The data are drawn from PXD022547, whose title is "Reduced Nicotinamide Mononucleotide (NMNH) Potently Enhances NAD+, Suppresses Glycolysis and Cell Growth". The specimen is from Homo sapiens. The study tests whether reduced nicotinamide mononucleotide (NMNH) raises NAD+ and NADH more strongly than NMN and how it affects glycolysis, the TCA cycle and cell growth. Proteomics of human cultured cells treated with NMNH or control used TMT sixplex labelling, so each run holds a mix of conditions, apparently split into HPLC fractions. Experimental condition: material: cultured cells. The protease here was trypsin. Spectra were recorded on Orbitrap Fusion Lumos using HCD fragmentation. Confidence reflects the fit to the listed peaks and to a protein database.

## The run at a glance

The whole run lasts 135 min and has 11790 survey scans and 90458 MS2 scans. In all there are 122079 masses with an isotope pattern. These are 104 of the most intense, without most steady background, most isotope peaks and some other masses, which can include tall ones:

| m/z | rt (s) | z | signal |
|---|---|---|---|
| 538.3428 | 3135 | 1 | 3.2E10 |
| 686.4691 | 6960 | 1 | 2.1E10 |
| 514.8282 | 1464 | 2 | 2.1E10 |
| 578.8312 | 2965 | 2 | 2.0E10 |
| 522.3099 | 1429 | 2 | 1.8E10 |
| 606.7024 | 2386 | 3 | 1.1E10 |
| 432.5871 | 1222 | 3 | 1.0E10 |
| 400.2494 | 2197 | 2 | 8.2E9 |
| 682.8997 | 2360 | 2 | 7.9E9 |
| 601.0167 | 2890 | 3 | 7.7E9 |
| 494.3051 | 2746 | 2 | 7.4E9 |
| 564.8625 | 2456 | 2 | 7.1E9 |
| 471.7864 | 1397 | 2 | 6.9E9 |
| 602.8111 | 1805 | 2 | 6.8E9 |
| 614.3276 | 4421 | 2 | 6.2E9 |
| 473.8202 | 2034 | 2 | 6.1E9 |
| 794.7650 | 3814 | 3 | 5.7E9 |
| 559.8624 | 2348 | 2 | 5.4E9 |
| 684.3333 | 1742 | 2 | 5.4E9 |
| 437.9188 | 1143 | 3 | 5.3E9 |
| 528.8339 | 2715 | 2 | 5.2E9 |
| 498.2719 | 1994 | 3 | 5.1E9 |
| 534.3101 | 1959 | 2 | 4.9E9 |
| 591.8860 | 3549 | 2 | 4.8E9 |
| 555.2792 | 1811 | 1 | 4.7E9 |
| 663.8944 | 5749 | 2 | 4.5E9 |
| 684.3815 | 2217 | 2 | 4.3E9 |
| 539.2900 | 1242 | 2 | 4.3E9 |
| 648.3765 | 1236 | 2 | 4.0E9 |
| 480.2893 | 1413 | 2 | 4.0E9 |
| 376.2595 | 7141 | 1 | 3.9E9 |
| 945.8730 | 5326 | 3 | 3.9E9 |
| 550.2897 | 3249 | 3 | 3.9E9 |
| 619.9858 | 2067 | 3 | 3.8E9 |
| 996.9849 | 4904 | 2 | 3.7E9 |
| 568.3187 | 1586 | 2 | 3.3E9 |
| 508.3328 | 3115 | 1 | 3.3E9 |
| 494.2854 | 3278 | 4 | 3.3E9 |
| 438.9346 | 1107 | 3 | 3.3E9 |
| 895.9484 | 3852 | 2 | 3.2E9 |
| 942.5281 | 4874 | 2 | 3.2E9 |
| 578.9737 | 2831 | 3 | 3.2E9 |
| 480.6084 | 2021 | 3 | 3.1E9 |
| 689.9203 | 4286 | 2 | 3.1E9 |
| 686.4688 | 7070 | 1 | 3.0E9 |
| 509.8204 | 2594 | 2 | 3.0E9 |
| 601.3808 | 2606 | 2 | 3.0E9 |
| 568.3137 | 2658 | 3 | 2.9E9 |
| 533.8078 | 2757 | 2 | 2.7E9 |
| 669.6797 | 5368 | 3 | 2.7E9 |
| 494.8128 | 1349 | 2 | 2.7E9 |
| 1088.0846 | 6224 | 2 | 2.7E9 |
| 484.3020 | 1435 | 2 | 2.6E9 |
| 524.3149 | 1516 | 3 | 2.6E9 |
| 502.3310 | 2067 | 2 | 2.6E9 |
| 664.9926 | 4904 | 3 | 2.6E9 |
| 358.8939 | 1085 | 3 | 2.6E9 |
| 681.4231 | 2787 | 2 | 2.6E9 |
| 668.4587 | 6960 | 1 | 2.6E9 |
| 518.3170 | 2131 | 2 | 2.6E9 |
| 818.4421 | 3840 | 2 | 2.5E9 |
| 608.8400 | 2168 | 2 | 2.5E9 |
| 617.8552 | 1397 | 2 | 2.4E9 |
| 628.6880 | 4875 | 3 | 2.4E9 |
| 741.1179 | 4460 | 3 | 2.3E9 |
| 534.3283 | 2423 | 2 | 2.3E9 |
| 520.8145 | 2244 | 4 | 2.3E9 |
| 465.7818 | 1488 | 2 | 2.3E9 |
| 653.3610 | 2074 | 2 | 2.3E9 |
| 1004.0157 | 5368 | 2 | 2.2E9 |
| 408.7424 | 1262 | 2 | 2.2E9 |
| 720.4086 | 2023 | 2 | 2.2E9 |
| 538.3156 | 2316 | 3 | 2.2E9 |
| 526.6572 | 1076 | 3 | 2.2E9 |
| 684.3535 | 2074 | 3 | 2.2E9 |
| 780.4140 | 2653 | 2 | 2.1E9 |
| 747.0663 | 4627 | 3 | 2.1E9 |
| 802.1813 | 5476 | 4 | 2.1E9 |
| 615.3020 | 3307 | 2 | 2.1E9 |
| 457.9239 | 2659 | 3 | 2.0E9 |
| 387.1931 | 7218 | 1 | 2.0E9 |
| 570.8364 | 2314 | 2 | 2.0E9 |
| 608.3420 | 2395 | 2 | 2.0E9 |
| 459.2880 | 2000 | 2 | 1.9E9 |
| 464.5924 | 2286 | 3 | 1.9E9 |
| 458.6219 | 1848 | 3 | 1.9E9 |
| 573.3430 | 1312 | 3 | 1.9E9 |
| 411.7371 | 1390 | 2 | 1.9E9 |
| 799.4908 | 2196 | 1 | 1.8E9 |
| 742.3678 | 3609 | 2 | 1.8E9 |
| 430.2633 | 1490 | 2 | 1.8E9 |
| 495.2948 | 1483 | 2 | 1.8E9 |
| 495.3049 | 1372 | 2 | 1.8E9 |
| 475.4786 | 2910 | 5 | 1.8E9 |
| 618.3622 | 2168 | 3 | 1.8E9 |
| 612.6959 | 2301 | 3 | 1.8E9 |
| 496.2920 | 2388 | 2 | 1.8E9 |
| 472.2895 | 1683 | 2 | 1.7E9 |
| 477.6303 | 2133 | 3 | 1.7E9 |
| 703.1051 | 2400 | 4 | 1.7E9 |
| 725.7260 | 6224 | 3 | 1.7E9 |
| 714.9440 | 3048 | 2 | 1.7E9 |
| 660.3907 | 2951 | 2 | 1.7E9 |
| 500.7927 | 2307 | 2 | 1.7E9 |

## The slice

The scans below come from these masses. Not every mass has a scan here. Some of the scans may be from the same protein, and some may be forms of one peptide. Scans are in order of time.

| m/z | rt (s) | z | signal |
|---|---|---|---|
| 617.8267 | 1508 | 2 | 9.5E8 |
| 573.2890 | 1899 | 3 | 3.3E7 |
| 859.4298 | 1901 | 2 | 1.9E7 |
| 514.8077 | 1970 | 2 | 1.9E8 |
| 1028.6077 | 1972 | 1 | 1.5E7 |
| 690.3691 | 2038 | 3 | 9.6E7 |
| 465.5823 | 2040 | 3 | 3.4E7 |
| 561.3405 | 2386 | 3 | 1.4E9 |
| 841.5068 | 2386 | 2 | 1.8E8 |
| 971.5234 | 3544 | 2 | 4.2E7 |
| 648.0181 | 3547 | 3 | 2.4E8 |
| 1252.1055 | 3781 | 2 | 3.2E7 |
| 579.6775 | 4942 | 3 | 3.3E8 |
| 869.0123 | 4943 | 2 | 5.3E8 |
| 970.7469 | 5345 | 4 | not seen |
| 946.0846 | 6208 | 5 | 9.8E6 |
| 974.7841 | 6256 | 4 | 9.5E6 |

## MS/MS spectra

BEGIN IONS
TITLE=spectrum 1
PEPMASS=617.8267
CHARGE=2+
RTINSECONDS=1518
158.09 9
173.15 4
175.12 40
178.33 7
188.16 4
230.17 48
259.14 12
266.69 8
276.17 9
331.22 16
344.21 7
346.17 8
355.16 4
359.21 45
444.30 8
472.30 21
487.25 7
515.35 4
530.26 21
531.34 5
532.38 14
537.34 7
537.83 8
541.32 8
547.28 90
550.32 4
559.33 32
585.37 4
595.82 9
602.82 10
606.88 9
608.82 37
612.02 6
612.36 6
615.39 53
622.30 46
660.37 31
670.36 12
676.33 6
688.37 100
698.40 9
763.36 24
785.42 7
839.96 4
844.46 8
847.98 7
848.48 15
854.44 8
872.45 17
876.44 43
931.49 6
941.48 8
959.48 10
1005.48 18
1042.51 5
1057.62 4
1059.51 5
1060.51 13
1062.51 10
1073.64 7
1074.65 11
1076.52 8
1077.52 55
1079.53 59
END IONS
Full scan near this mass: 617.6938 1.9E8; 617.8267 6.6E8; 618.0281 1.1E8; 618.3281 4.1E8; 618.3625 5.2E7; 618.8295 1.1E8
What each peak is: 158.09: y1-NH3, 175.12: y1, 230.17: intact tag, 259.14: y2-NH3, 276.17: y2, 331.22: a1, 346.17: y3-NH3, 359.21: b1, 444.30: a2, 472.30: b2, 530.26: y5-NH3, 531.34: a3, 541.32: b3-H2O, 547.28: y5, 559.33: b3, 608.82: prec-H2O++, 660.37: a4, 670.36: b4-H2O, 676.33: y6, 688.37: b4, 763.36: y7, 785.42: b5, 844.46: a6, 854.44: b6-H2O, 872.45: b6, 876.44: y8, 931.49: a7, 941.48: b7-H2O, 959.48: b7
Candidate sequences:
  [TMT6plex]-ELSEPSSTR (prob. 99%)
From: Carbamoyl-phosphate synthase [ammonia], mitochondrial (CPS1, P31327)

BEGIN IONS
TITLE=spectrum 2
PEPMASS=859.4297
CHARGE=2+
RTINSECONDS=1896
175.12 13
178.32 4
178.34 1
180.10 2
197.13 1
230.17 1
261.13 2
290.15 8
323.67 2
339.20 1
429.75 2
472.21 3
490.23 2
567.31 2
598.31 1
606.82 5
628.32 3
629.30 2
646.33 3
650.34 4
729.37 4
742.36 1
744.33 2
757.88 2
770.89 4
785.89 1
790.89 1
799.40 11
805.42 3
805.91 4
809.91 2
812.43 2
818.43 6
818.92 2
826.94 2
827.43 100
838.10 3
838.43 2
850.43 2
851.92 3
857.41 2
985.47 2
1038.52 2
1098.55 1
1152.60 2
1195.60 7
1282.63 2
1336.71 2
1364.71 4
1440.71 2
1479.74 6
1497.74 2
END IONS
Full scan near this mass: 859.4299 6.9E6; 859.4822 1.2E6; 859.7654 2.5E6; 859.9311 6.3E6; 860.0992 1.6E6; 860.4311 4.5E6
What each peak is: 175.12: y1, 197.13: b2-CH4SO, 261.13: b2, 290.15: y2, 339.20: int(PLQ), 472.21: y4-H2O, 490.23: y4, 567.31: int(PLQID), 598.31: y10-NH3++, 606.82: y10++, 628.32: y5-H2O, 629.30: y5-NH3, 646.33: y5, 650.34: b12++, 729.37: y13++, 744.33: y6-NH3, 827.43: prec-CH4SO++, 850.43: prec-H2O++, 857.41: y7-NH3, 985.47: y8-NH3, 1098.55: y9-NH3, 1195.60: y10-NH3, 1282.63: b12-NH3, 1364.71: b13-CH4SO, 1440.71: y13-NH3, 1479.74: b14-CH4SO
Candidate sequences:
  IM[Oxidation]GTSPLQIDRAEDR (prob. 99%)
From: Carbamoyl-phosphate synthase [ammonia], mitochondrial (CPS1, P31327)

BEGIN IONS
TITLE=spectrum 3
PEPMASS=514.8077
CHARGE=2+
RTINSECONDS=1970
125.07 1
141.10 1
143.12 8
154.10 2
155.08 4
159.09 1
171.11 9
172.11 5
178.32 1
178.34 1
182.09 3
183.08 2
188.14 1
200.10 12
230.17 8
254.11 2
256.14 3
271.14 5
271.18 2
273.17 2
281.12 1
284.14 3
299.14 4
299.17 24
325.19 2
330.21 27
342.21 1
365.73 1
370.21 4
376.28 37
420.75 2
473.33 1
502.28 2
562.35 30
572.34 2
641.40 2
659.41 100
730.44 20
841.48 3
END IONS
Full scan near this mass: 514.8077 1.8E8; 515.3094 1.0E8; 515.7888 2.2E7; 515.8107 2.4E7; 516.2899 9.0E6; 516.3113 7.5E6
What each peak is: 143.12: a2, 159.09: imm(W), 171.11: b2, 172.11: int(AQ-CO), 200.10: int(AQ), 230.17: intact tag, 256.14: int(PW-CO), 271.14: int(AQA), 271.18: a3, 284.14: int(PW), 299.17: b3, 342.21: a4, 365.73: y4++, 370.21: b4, 376.28: y1, 562.35: y2, 641.40: y3-H2O, 659.41: y3, 730.44: y4, 841.48: y5-NH3
Candidate sequences:
  VAQAPWK[TMT6plex] (prob. 98%)
From: Carbamoyl-phosphate synthase [ammonia], mitochondrial (CPS1, P31327)

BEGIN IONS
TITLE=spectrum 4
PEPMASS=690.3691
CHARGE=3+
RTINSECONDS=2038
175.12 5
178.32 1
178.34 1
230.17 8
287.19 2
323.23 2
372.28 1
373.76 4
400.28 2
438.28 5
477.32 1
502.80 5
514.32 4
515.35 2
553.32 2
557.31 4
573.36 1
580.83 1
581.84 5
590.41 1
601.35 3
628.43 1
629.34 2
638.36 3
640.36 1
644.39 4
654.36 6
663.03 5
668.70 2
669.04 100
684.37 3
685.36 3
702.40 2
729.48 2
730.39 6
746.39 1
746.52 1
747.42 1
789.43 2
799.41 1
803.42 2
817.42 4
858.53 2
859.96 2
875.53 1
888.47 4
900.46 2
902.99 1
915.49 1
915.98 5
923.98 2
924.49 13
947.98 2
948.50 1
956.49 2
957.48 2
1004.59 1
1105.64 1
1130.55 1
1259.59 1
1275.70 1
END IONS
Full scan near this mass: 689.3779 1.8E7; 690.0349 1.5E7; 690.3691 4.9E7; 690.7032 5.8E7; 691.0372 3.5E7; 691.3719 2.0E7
What each peak is: 175.12: y1, 230.17: intact tag, 287.19: b1, 323.23: y3++, 372.28: a2, 373.76: y4++, 400.28: b2, 438.28: y5++, 502.80: y6++, 514.32: b3, 515.35: y2-NH3, 553.32: y7++, 573.36: a4, 601.35: b4, 628.43: y3-NH3, 669.04: prec-CH4SO+++, 684.37: prec-H2O+++, 702.40: a5, 729.48: y4-NH3, 730.39: b5, 746.52: y4, 789.43: a6, 799.41: b6-H2O, 817.42: b6, 858.53: y5-NH3, 900.46: b7-CH4SO, 947.98: b13++, 1004.59: y6, 1105.64: y7, 1130.55: b9-CH4SO, 1259.59: b10-CH4SO
Candidate sequences:
  [TMT6plex]-GLNSESM[Oxidation]TEETLK[TMT6plex]R (prob. 99%)
From: Carbamoyl-phosphate synthase [ammonia], mitochondrial (CPS1, P31327)

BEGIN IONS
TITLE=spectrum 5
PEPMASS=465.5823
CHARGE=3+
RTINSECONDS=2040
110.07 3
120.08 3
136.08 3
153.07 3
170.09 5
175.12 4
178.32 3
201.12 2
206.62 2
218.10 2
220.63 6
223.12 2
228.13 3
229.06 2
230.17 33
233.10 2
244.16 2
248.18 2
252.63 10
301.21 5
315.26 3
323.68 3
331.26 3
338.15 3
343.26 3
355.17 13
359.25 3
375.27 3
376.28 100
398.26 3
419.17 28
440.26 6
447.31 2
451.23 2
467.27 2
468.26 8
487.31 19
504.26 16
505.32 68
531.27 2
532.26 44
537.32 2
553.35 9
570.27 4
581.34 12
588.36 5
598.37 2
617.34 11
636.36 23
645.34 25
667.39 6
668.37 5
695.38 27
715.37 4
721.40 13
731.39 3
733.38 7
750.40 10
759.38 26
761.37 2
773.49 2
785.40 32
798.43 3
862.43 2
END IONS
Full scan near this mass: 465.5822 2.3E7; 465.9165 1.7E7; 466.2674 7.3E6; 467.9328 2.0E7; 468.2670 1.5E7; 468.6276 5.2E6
What each peak is: 228.13: int(LN), 230.17: intact tag, 244.16: y2-H2O++, 355.17: b3-CH4SO, 359.25: y1-NH3, 376.28: y1, 419.17: b3, 468.26: b4-CH4SO, 487.31: y2-H2O, 504.26: a4, 505.32: y2, 532.26: b4, 581.34: b5-CH4SO, 617.34: a5, 636.36: y3, 645.34: b5, 695.38: b6-CH4SO, 731.39: a6, 733.38: y4-NH3, 750.40: y4, 759.38: b6
Candidate sequences:
  M[Oxidation]RDILNMEK[TMT6plex] (prob. 99%)
From: Carbamoyl-phosphate synthase [ammonia], mitochondrial (CPS1, P31327)

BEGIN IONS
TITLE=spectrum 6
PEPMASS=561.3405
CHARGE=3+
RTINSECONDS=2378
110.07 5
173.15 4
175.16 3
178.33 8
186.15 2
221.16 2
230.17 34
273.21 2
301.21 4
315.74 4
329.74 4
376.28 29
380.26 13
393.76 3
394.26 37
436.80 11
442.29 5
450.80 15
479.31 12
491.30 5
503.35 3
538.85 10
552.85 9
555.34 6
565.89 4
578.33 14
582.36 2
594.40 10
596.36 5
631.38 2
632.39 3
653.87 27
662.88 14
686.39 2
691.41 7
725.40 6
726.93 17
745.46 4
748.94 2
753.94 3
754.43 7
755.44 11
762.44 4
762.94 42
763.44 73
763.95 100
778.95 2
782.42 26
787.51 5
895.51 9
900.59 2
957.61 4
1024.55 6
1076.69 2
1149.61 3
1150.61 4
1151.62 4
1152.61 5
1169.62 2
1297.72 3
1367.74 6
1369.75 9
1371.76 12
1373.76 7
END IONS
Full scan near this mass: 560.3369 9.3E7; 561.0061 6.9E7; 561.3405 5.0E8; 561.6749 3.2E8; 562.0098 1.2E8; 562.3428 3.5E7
What each peak is: 230.17: intact tag, 273.21: a1, 301.21: b1, 329.74: b2++, 376.28: y1, 394.26: b3++, 442.29: b4-NH3++, 450.80: b4++, 479.31: b5++, 491.30: y2, 552.85: b6++, 555.34: prec-H2O+++, 578.33: y3, 596.36: b7++, 653.87: b8++, 691.41: y8++, 725.40: y4, 782.42: y5, 787.51: b3, 895.51: y6, 900.59: b4, 957.61: b5, 1024.55: y7
Candidate sequences:
  [TMT6plex]-AK[TMT6plex]EIGFSDK[TMT6plex] (prob. 99%)
From: Carbamoyl-phosphate synthase [ammonia], mitochondrial (CPS1, P31327)

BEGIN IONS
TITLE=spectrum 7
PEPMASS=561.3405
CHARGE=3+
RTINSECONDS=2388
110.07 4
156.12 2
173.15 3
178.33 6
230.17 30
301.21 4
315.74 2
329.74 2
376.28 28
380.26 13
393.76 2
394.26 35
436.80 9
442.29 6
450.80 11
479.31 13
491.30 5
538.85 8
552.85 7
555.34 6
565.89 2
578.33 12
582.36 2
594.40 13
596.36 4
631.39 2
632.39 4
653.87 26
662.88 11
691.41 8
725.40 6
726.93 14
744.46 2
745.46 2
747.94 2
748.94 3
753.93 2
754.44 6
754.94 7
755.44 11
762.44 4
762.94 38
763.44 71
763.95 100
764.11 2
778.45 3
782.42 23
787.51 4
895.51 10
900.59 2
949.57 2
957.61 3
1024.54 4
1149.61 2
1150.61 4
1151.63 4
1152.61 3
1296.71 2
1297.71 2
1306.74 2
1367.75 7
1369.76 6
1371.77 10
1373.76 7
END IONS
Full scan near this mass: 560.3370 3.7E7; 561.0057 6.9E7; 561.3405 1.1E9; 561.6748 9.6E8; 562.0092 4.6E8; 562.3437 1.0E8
The same precursor as scan 6 and at about the same time. Recurring here: that scan's y1, y2, y3, y4, y5, y6, y7 and y8++.
What each peak is: 230.17: intact tag, 301.21: b1, 329.74: b2++, 376.28: y1, 394.26: b3++, 442.29: b4-NH3++, 450.80: b4++, 479.31: b5++, 491.30: y2, 552.85: b6++, 555.34: prec-H2O+++, 578.33: y3, 596.36: b7++, 653.87: b8++, 691.41: y8++, 725.40: y4, 782.42: y5, 787.51: b3, 895.51: y6, 900.59: b4, 957.61: b5, 1024.54: y7, 1306.74: b8
Candidate sequences:
  [TMT6plex]-AK[TMT6plex]EIGFSDK[TMT6plex] (prob. 99%)
From: Carbamoyl-phosphate synthase [ammonia], mitochondrial (CPS1, P31327)

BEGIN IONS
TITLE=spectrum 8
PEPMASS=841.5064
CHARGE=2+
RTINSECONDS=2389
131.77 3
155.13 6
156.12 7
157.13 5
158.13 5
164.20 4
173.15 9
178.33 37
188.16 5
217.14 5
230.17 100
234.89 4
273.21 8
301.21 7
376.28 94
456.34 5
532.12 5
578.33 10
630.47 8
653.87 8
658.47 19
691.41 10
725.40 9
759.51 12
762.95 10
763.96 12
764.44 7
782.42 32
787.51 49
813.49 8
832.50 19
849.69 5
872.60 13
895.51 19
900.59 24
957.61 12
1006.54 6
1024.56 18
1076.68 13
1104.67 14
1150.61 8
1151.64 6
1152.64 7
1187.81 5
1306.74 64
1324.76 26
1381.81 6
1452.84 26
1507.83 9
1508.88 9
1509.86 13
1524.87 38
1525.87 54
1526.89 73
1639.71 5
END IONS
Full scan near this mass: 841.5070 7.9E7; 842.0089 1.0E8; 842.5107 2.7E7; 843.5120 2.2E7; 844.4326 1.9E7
The same neutral mass as scan 6, at another charge and at about the same time. Recurring here: scan 6's b8++, y1, y3, y4, y5, y6, y7 and y8++.
What each peak is: 230.17: intact tag, 273.21: a1, 301.21: b1, 376.28: y1, 578.33: y3, 630.47: a2, 653.87: b8++, 658.47: b2, 691.41: y8++, 725.40: y4, 759.51: a3, 782.42: y5, 787.51: b3, 832.50: prec-H2O++, 872.60: a4, 895.51: y6, 900.59: b4, 957.61: b5, 1006.54: y7-H2O, 1024.56: y7, 1076.68: a6, 1104.67: b6, 1306.74: b8, 1381.81: y8
Candidate sequences:
  [TMT6plex]-AK[TMT6plex]EIGFSDK[TMT6plex] (prob. 99%)
From: Carbamoyl-phosphate synthase [ammonia], mitochondrial (CPS1, P31327)

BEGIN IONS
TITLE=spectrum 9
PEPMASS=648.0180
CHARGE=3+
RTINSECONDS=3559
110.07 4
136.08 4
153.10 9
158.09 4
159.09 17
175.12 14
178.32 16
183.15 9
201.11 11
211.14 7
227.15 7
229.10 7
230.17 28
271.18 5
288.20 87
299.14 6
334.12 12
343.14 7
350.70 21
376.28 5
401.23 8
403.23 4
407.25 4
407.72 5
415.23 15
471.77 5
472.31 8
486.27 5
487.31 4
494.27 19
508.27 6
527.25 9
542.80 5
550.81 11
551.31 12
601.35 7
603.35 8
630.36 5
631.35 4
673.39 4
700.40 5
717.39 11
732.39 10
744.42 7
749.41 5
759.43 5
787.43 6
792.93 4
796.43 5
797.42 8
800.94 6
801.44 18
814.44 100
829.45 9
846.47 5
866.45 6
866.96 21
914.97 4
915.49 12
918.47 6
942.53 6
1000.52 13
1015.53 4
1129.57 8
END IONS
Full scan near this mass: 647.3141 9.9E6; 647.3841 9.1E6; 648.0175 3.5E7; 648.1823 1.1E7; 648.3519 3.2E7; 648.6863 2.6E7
What each peak is: 158.09: y1-NH3, 159.09: imm(W), 175.12: y1, 183.15: a2, 201.11: int(PM-CO), 211.14: b2, 229.10: int(PM), 230.17: intact tag, 271.18: y2-NH3, 288.20: y2, 299.14: int(PSN), 343.14: int(PMN), 403.23: y3, 407.25: b5++, 407.72: y7++, 471.77: b6++, 472.31: int(NK[TMT6plex]), 487.31: int(K[TMT6plex]E), 527.25: int(PSNLD), 601.35: int(NK[TMT6plex]E), 603.35: int(MNK[TMT6plex]), 630.36: y5, 673.39: int(K[TMT6plex]EW), 700.40: int(PMNK[TMT6plex]), 717.39: y6, 732.39: int(MNK[TMT6plex]E), 787.43: int(NK[TMT6plex]EW), 796.43: y7-H2O, 797.42: y7-NH3, 800.94: y11++, 814.44: y7, 829.45: int(PMNK[TMT6plex]E), 866.45: y12++, 942.53: b6, 1000.52: y8, 1015.53: int(PMNK[TMT6plex]EW), 1129.57: y9
Candidate sequences:
  LPMNK[TMT6plex]EWPSNLDLR (prob. 99%)
From: Carbamoyl-phosphate synthase [ammonia], mitochondrial (CPS1, P31327)

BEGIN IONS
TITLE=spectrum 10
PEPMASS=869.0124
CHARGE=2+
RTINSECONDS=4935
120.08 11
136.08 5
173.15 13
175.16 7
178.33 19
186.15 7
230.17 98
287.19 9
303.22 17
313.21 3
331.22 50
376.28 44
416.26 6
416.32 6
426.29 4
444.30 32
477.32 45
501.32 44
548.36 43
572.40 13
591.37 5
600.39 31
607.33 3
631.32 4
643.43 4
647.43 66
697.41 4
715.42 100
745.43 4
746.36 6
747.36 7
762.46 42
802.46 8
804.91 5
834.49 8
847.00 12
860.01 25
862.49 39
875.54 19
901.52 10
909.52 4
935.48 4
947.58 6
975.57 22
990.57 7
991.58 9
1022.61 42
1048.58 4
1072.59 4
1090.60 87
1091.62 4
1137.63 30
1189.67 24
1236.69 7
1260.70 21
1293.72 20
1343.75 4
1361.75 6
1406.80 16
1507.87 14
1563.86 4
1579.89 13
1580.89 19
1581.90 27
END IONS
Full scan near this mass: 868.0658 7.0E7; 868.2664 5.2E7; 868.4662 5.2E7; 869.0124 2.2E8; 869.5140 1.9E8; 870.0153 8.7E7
What each peak is: 120.08: imm(F), 230.17: intact tag, 303.22: a1, 331.22: b1, 376.28: y1, 426.29: b2-H2O, 444.30: b2, 477.32: y2, 501.32: b3, 548.36: y3, 572.40: a4, 600.39: b4, 647.43: y4, 697.41: b5-H2O, 715.42: b5, 745.43: y5-NH3, 762.46: y5, 834.49: a6, 860.01: prec-H2O++, 862.49: b6, 875.54: y6, 947.58: a7, 975.57: b7, 1022.61: y7, 1072.59: b8-H2O, 1090.60: b8, 1137.63: y8, 1189.67: b9, 1236.69: y9, 1260.70: b10, 1293.72: y10, 1343.75: b11-H2O, 1361.75: b11, 1406.80: y11
Candidate sequences:
  [TMT6plex]-TLGVDFIDVATK[TMT6plex] (prob. 99%)
From: Carbamoyl-phosphate synthase [ammonia], mitochondrial (CPS1, P31327)

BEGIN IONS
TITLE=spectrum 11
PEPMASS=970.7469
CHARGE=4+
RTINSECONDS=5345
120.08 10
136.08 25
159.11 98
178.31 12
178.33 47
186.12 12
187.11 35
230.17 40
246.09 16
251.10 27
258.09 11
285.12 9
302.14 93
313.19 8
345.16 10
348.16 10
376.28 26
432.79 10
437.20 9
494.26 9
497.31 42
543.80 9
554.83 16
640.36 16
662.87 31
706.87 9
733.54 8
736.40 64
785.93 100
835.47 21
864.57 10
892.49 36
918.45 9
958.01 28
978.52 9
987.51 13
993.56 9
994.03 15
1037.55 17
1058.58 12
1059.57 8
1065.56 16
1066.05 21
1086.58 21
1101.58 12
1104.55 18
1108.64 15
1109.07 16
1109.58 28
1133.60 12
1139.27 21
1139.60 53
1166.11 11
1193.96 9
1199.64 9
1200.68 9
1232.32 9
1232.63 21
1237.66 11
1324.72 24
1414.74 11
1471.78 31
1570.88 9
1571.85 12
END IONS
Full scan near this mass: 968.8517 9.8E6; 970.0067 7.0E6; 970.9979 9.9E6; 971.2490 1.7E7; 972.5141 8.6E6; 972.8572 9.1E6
What each peak is: 120.08: imm(F), 136.08: imm(Y), 159.11: a2, 187.11: b2, 230.17: intact tag, 246.09: int(MN), 251.10: int(SY), 258.09: int(PC[Carbamidomethyl]), 302.14: b3, 313.19: int(NVV), 345.16: int(MNV), 348.16: int(PSY), 376.28: y1, 432.79: y3++, 497.31: y4++, 554.83: y5++, 640.36: int(PC[Carbamidomethyl]LLR), 662.87: y7++, 733.54: y2, 736.40: y8++, 785.93: y9++, 835.47: y10++, 864.57: y3, 892.49: y11++, 958.01: y12++, 1065.56: y15++, 1104.55: b9, 1108.64: y5, 1109.07: y16++, 1139.27: y26+++, 1139.60: y26+++ M+1, 1324.72: y7, 1471.78: y8, 1570.88: y9
Candidate sequences:
  SVDYPC[Carbamidomethyl]LLRPSYVLSGSAMNVVFSEDEMK[TMT6plex]K[TMT6plex] (prob. 99%)
From: Carbamoyl-phosphate synthase [ammonia], mitochondrial (CPS1, P31327)

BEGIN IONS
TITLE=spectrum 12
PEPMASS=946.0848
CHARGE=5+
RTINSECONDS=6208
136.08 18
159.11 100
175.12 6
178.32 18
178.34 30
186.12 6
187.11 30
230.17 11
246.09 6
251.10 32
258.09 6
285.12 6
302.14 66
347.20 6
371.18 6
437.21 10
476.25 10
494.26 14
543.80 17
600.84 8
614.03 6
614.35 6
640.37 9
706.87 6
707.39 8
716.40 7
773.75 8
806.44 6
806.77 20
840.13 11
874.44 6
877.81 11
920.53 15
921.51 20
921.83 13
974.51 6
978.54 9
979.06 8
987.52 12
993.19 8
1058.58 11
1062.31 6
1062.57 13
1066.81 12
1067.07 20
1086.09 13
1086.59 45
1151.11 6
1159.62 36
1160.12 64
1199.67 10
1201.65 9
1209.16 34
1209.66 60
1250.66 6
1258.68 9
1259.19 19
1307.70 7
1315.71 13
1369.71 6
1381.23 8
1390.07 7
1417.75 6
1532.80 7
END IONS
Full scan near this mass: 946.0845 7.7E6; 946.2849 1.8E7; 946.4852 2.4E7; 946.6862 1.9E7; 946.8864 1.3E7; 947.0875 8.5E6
Against scan 11, this peptide measures about 846.43 Da heavier. Shared peaks include that scan's b2 and b3. Shifted by that mass, divided by the ion's charge: scan 11's y4++ to 920.53 (y11++ here), y7++ to 1086.09 (y14++ here), y8++ to 1159.62 (y15++ here), y9++ to 1209.16 (y16++ here), y10++ to 1258.68 (y17++ here).
What each peak is: 136.08: imm(Y), 159.11: a2, 175.12: y1, 187.11: b2, 230.17: intact tag, 302.14: b3, 347.20: y3, 371.18: int(PC[Carbamidomethyl]L), 476.25: y4, 614.03: y11+++, 640.37: int(PC[Carbamidomethyl]LLR), 806.44: y16+++, 920.53: y11++, 974.51: b18-H2O++, 1086.09: y14++, 1151.11: y15-NH3++, 1159.62: y15++, 1160.12: y15++ M+1, 1209.16: y16++, 1209.66: y16++ M+1, 1258.68: y17++, 1259.19: y17++ M+1, 1315.71: y18++, 1381.23: y19++, 1417.75: b33+++
Candidate sequences:
  SVDYPC[Carbamidomethyl]LLRPSYVLSGSAMNVVFSEDEMK[TMT6plex]K[TMT6plex]FLEEATR (prob. 90%)
From: Carbamoyl-phosphate synthase [ammonia], mitochondrial (CPS1, P31327)

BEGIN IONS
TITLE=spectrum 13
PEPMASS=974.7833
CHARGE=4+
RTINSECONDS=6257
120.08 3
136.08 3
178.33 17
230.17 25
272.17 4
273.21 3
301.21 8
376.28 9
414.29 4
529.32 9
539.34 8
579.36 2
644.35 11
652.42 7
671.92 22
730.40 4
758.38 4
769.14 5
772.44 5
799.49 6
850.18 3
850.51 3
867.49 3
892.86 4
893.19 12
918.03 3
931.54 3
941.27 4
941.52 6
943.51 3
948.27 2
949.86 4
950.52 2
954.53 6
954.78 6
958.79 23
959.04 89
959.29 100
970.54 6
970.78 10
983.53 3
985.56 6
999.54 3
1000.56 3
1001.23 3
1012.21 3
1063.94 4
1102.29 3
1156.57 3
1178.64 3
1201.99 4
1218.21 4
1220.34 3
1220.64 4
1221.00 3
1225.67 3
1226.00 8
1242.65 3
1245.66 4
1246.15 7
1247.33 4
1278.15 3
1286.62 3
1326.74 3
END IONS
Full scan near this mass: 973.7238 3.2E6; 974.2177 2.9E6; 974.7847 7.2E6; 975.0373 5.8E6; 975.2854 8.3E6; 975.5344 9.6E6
What each peak is: 120.08: imm(F), 136.08: imm(Y), 230.17: intact tag, 273.21: a1, 301.21: b1, 376.28: y1, 414.29: b2, 529.32: b3, 539.34: y2, 644.35: b4, 652.42: y3, 671.92: y6++, 758.38: b5, 769.14: y12+++, 799.49: y4, 892.86: y15+++, 918.03: y10++, 958.79: prec-CH4SO++++, 959.04: prec-CH4SO++++ M+1, 959.29: prec-CH4SO++++ M+2, 970.54: prec-NH3++++, 970.78: prec-NH3++++ M+1, 1156.57: b9-CH4SO
Candidate sequences:
  [TMT6plex]-AIDDNM[Oxidation]SLDEIEK[TMT6plex]LTYIDK[TMT6plex]WFLYK[TMT6plex] (prob. 99%)
From: Carbamoyl-phosphate synthase [ammonia], mitochondrial (CPS1, P31327)

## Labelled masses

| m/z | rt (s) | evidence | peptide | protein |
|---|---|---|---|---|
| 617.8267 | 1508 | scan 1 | [TMT6plex]-ELSEPSSTR | CPS1 |
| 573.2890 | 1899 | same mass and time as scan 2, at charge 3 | IM[Oxidation]GTSPLQIDRAEDR | CPS1 |
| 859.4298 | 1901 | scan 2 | IM[Oxidation]GTSPLQIDRAEDR | CPS1 |
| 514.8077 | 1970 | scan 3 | VAQAPWK[TMT6plex] | CPS1 |
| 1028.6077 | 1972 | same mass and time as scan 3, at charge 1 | VAQAPWK[TMT6plex] | CPS1 |
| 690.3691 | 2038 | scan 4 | [TMT6plex]-GLNSESM[Oxidation]TEETLK[TMT6plex]R | CPS1 |
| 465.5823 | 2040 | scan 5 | M[Oxidation]RDILNMEK[TMT6plex] | CPS1 |
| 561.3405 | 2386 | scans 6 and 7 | [TMT6plex]-AK[TMT6plex]EIGFSDK[TMT6plex] | CPS1 |
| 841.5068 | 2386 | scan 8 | [TMT6plex]-AK[TMT6plex]EIGFSDK[TMT6plex] | CPS1 |
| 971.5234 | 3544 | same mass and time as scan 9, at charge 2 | LPMNK[TMT6plex]EWPSNLDLR | CPS1 |
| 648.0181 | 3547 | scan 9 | LPMNK[TMT6plex]EWPSNLDLR | CPS1 |
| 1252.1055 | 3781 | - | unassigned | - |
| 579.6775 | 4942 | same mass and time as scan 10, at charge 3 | [TMT6plex]-TLGVDFIDVATK[TMT6plex] | CPS1 |
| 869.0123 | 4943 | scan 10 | [TMT6plex]-TLGVDFIDVATK[TMT6plex] | CPS1 |
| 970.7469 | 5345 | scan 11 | SVDYPC[Carbamidomethyl]LLRPSYVLSGSAMNVVFSEDEMK[TMT6plex]K[TMT6plex] | CPS1 |
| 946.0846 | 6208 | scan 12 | SVDYPC[Carbamidomethyl]LLRPSYVLSGSAMNVVFSEDEMK[TMT6plex]K[TMT6plex]FLEEATR | CPS1 |
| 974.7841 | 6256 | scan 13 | [TMT6plex]-AIDDNM[Oxidation]SLDEIEK[TMT6plex]LTYIDK[TMT6plex]WFLYK[TMT6plex] | CPS1 |

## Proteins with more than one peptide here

- Scans 1, 2, 3, 4, 5, 6, 7, 8, 9, 10, 11, 12 and 13: 11 peptides of Carbamoyl-phosphate synthase [ammonia], mitochondrial (CPS1, P31327). These scans cover residues 827-840, 842-850, 857-889, 893-915, 1075-1089, 1101-1107, 1121-1157 and 1270-1281 of its 1500 residues.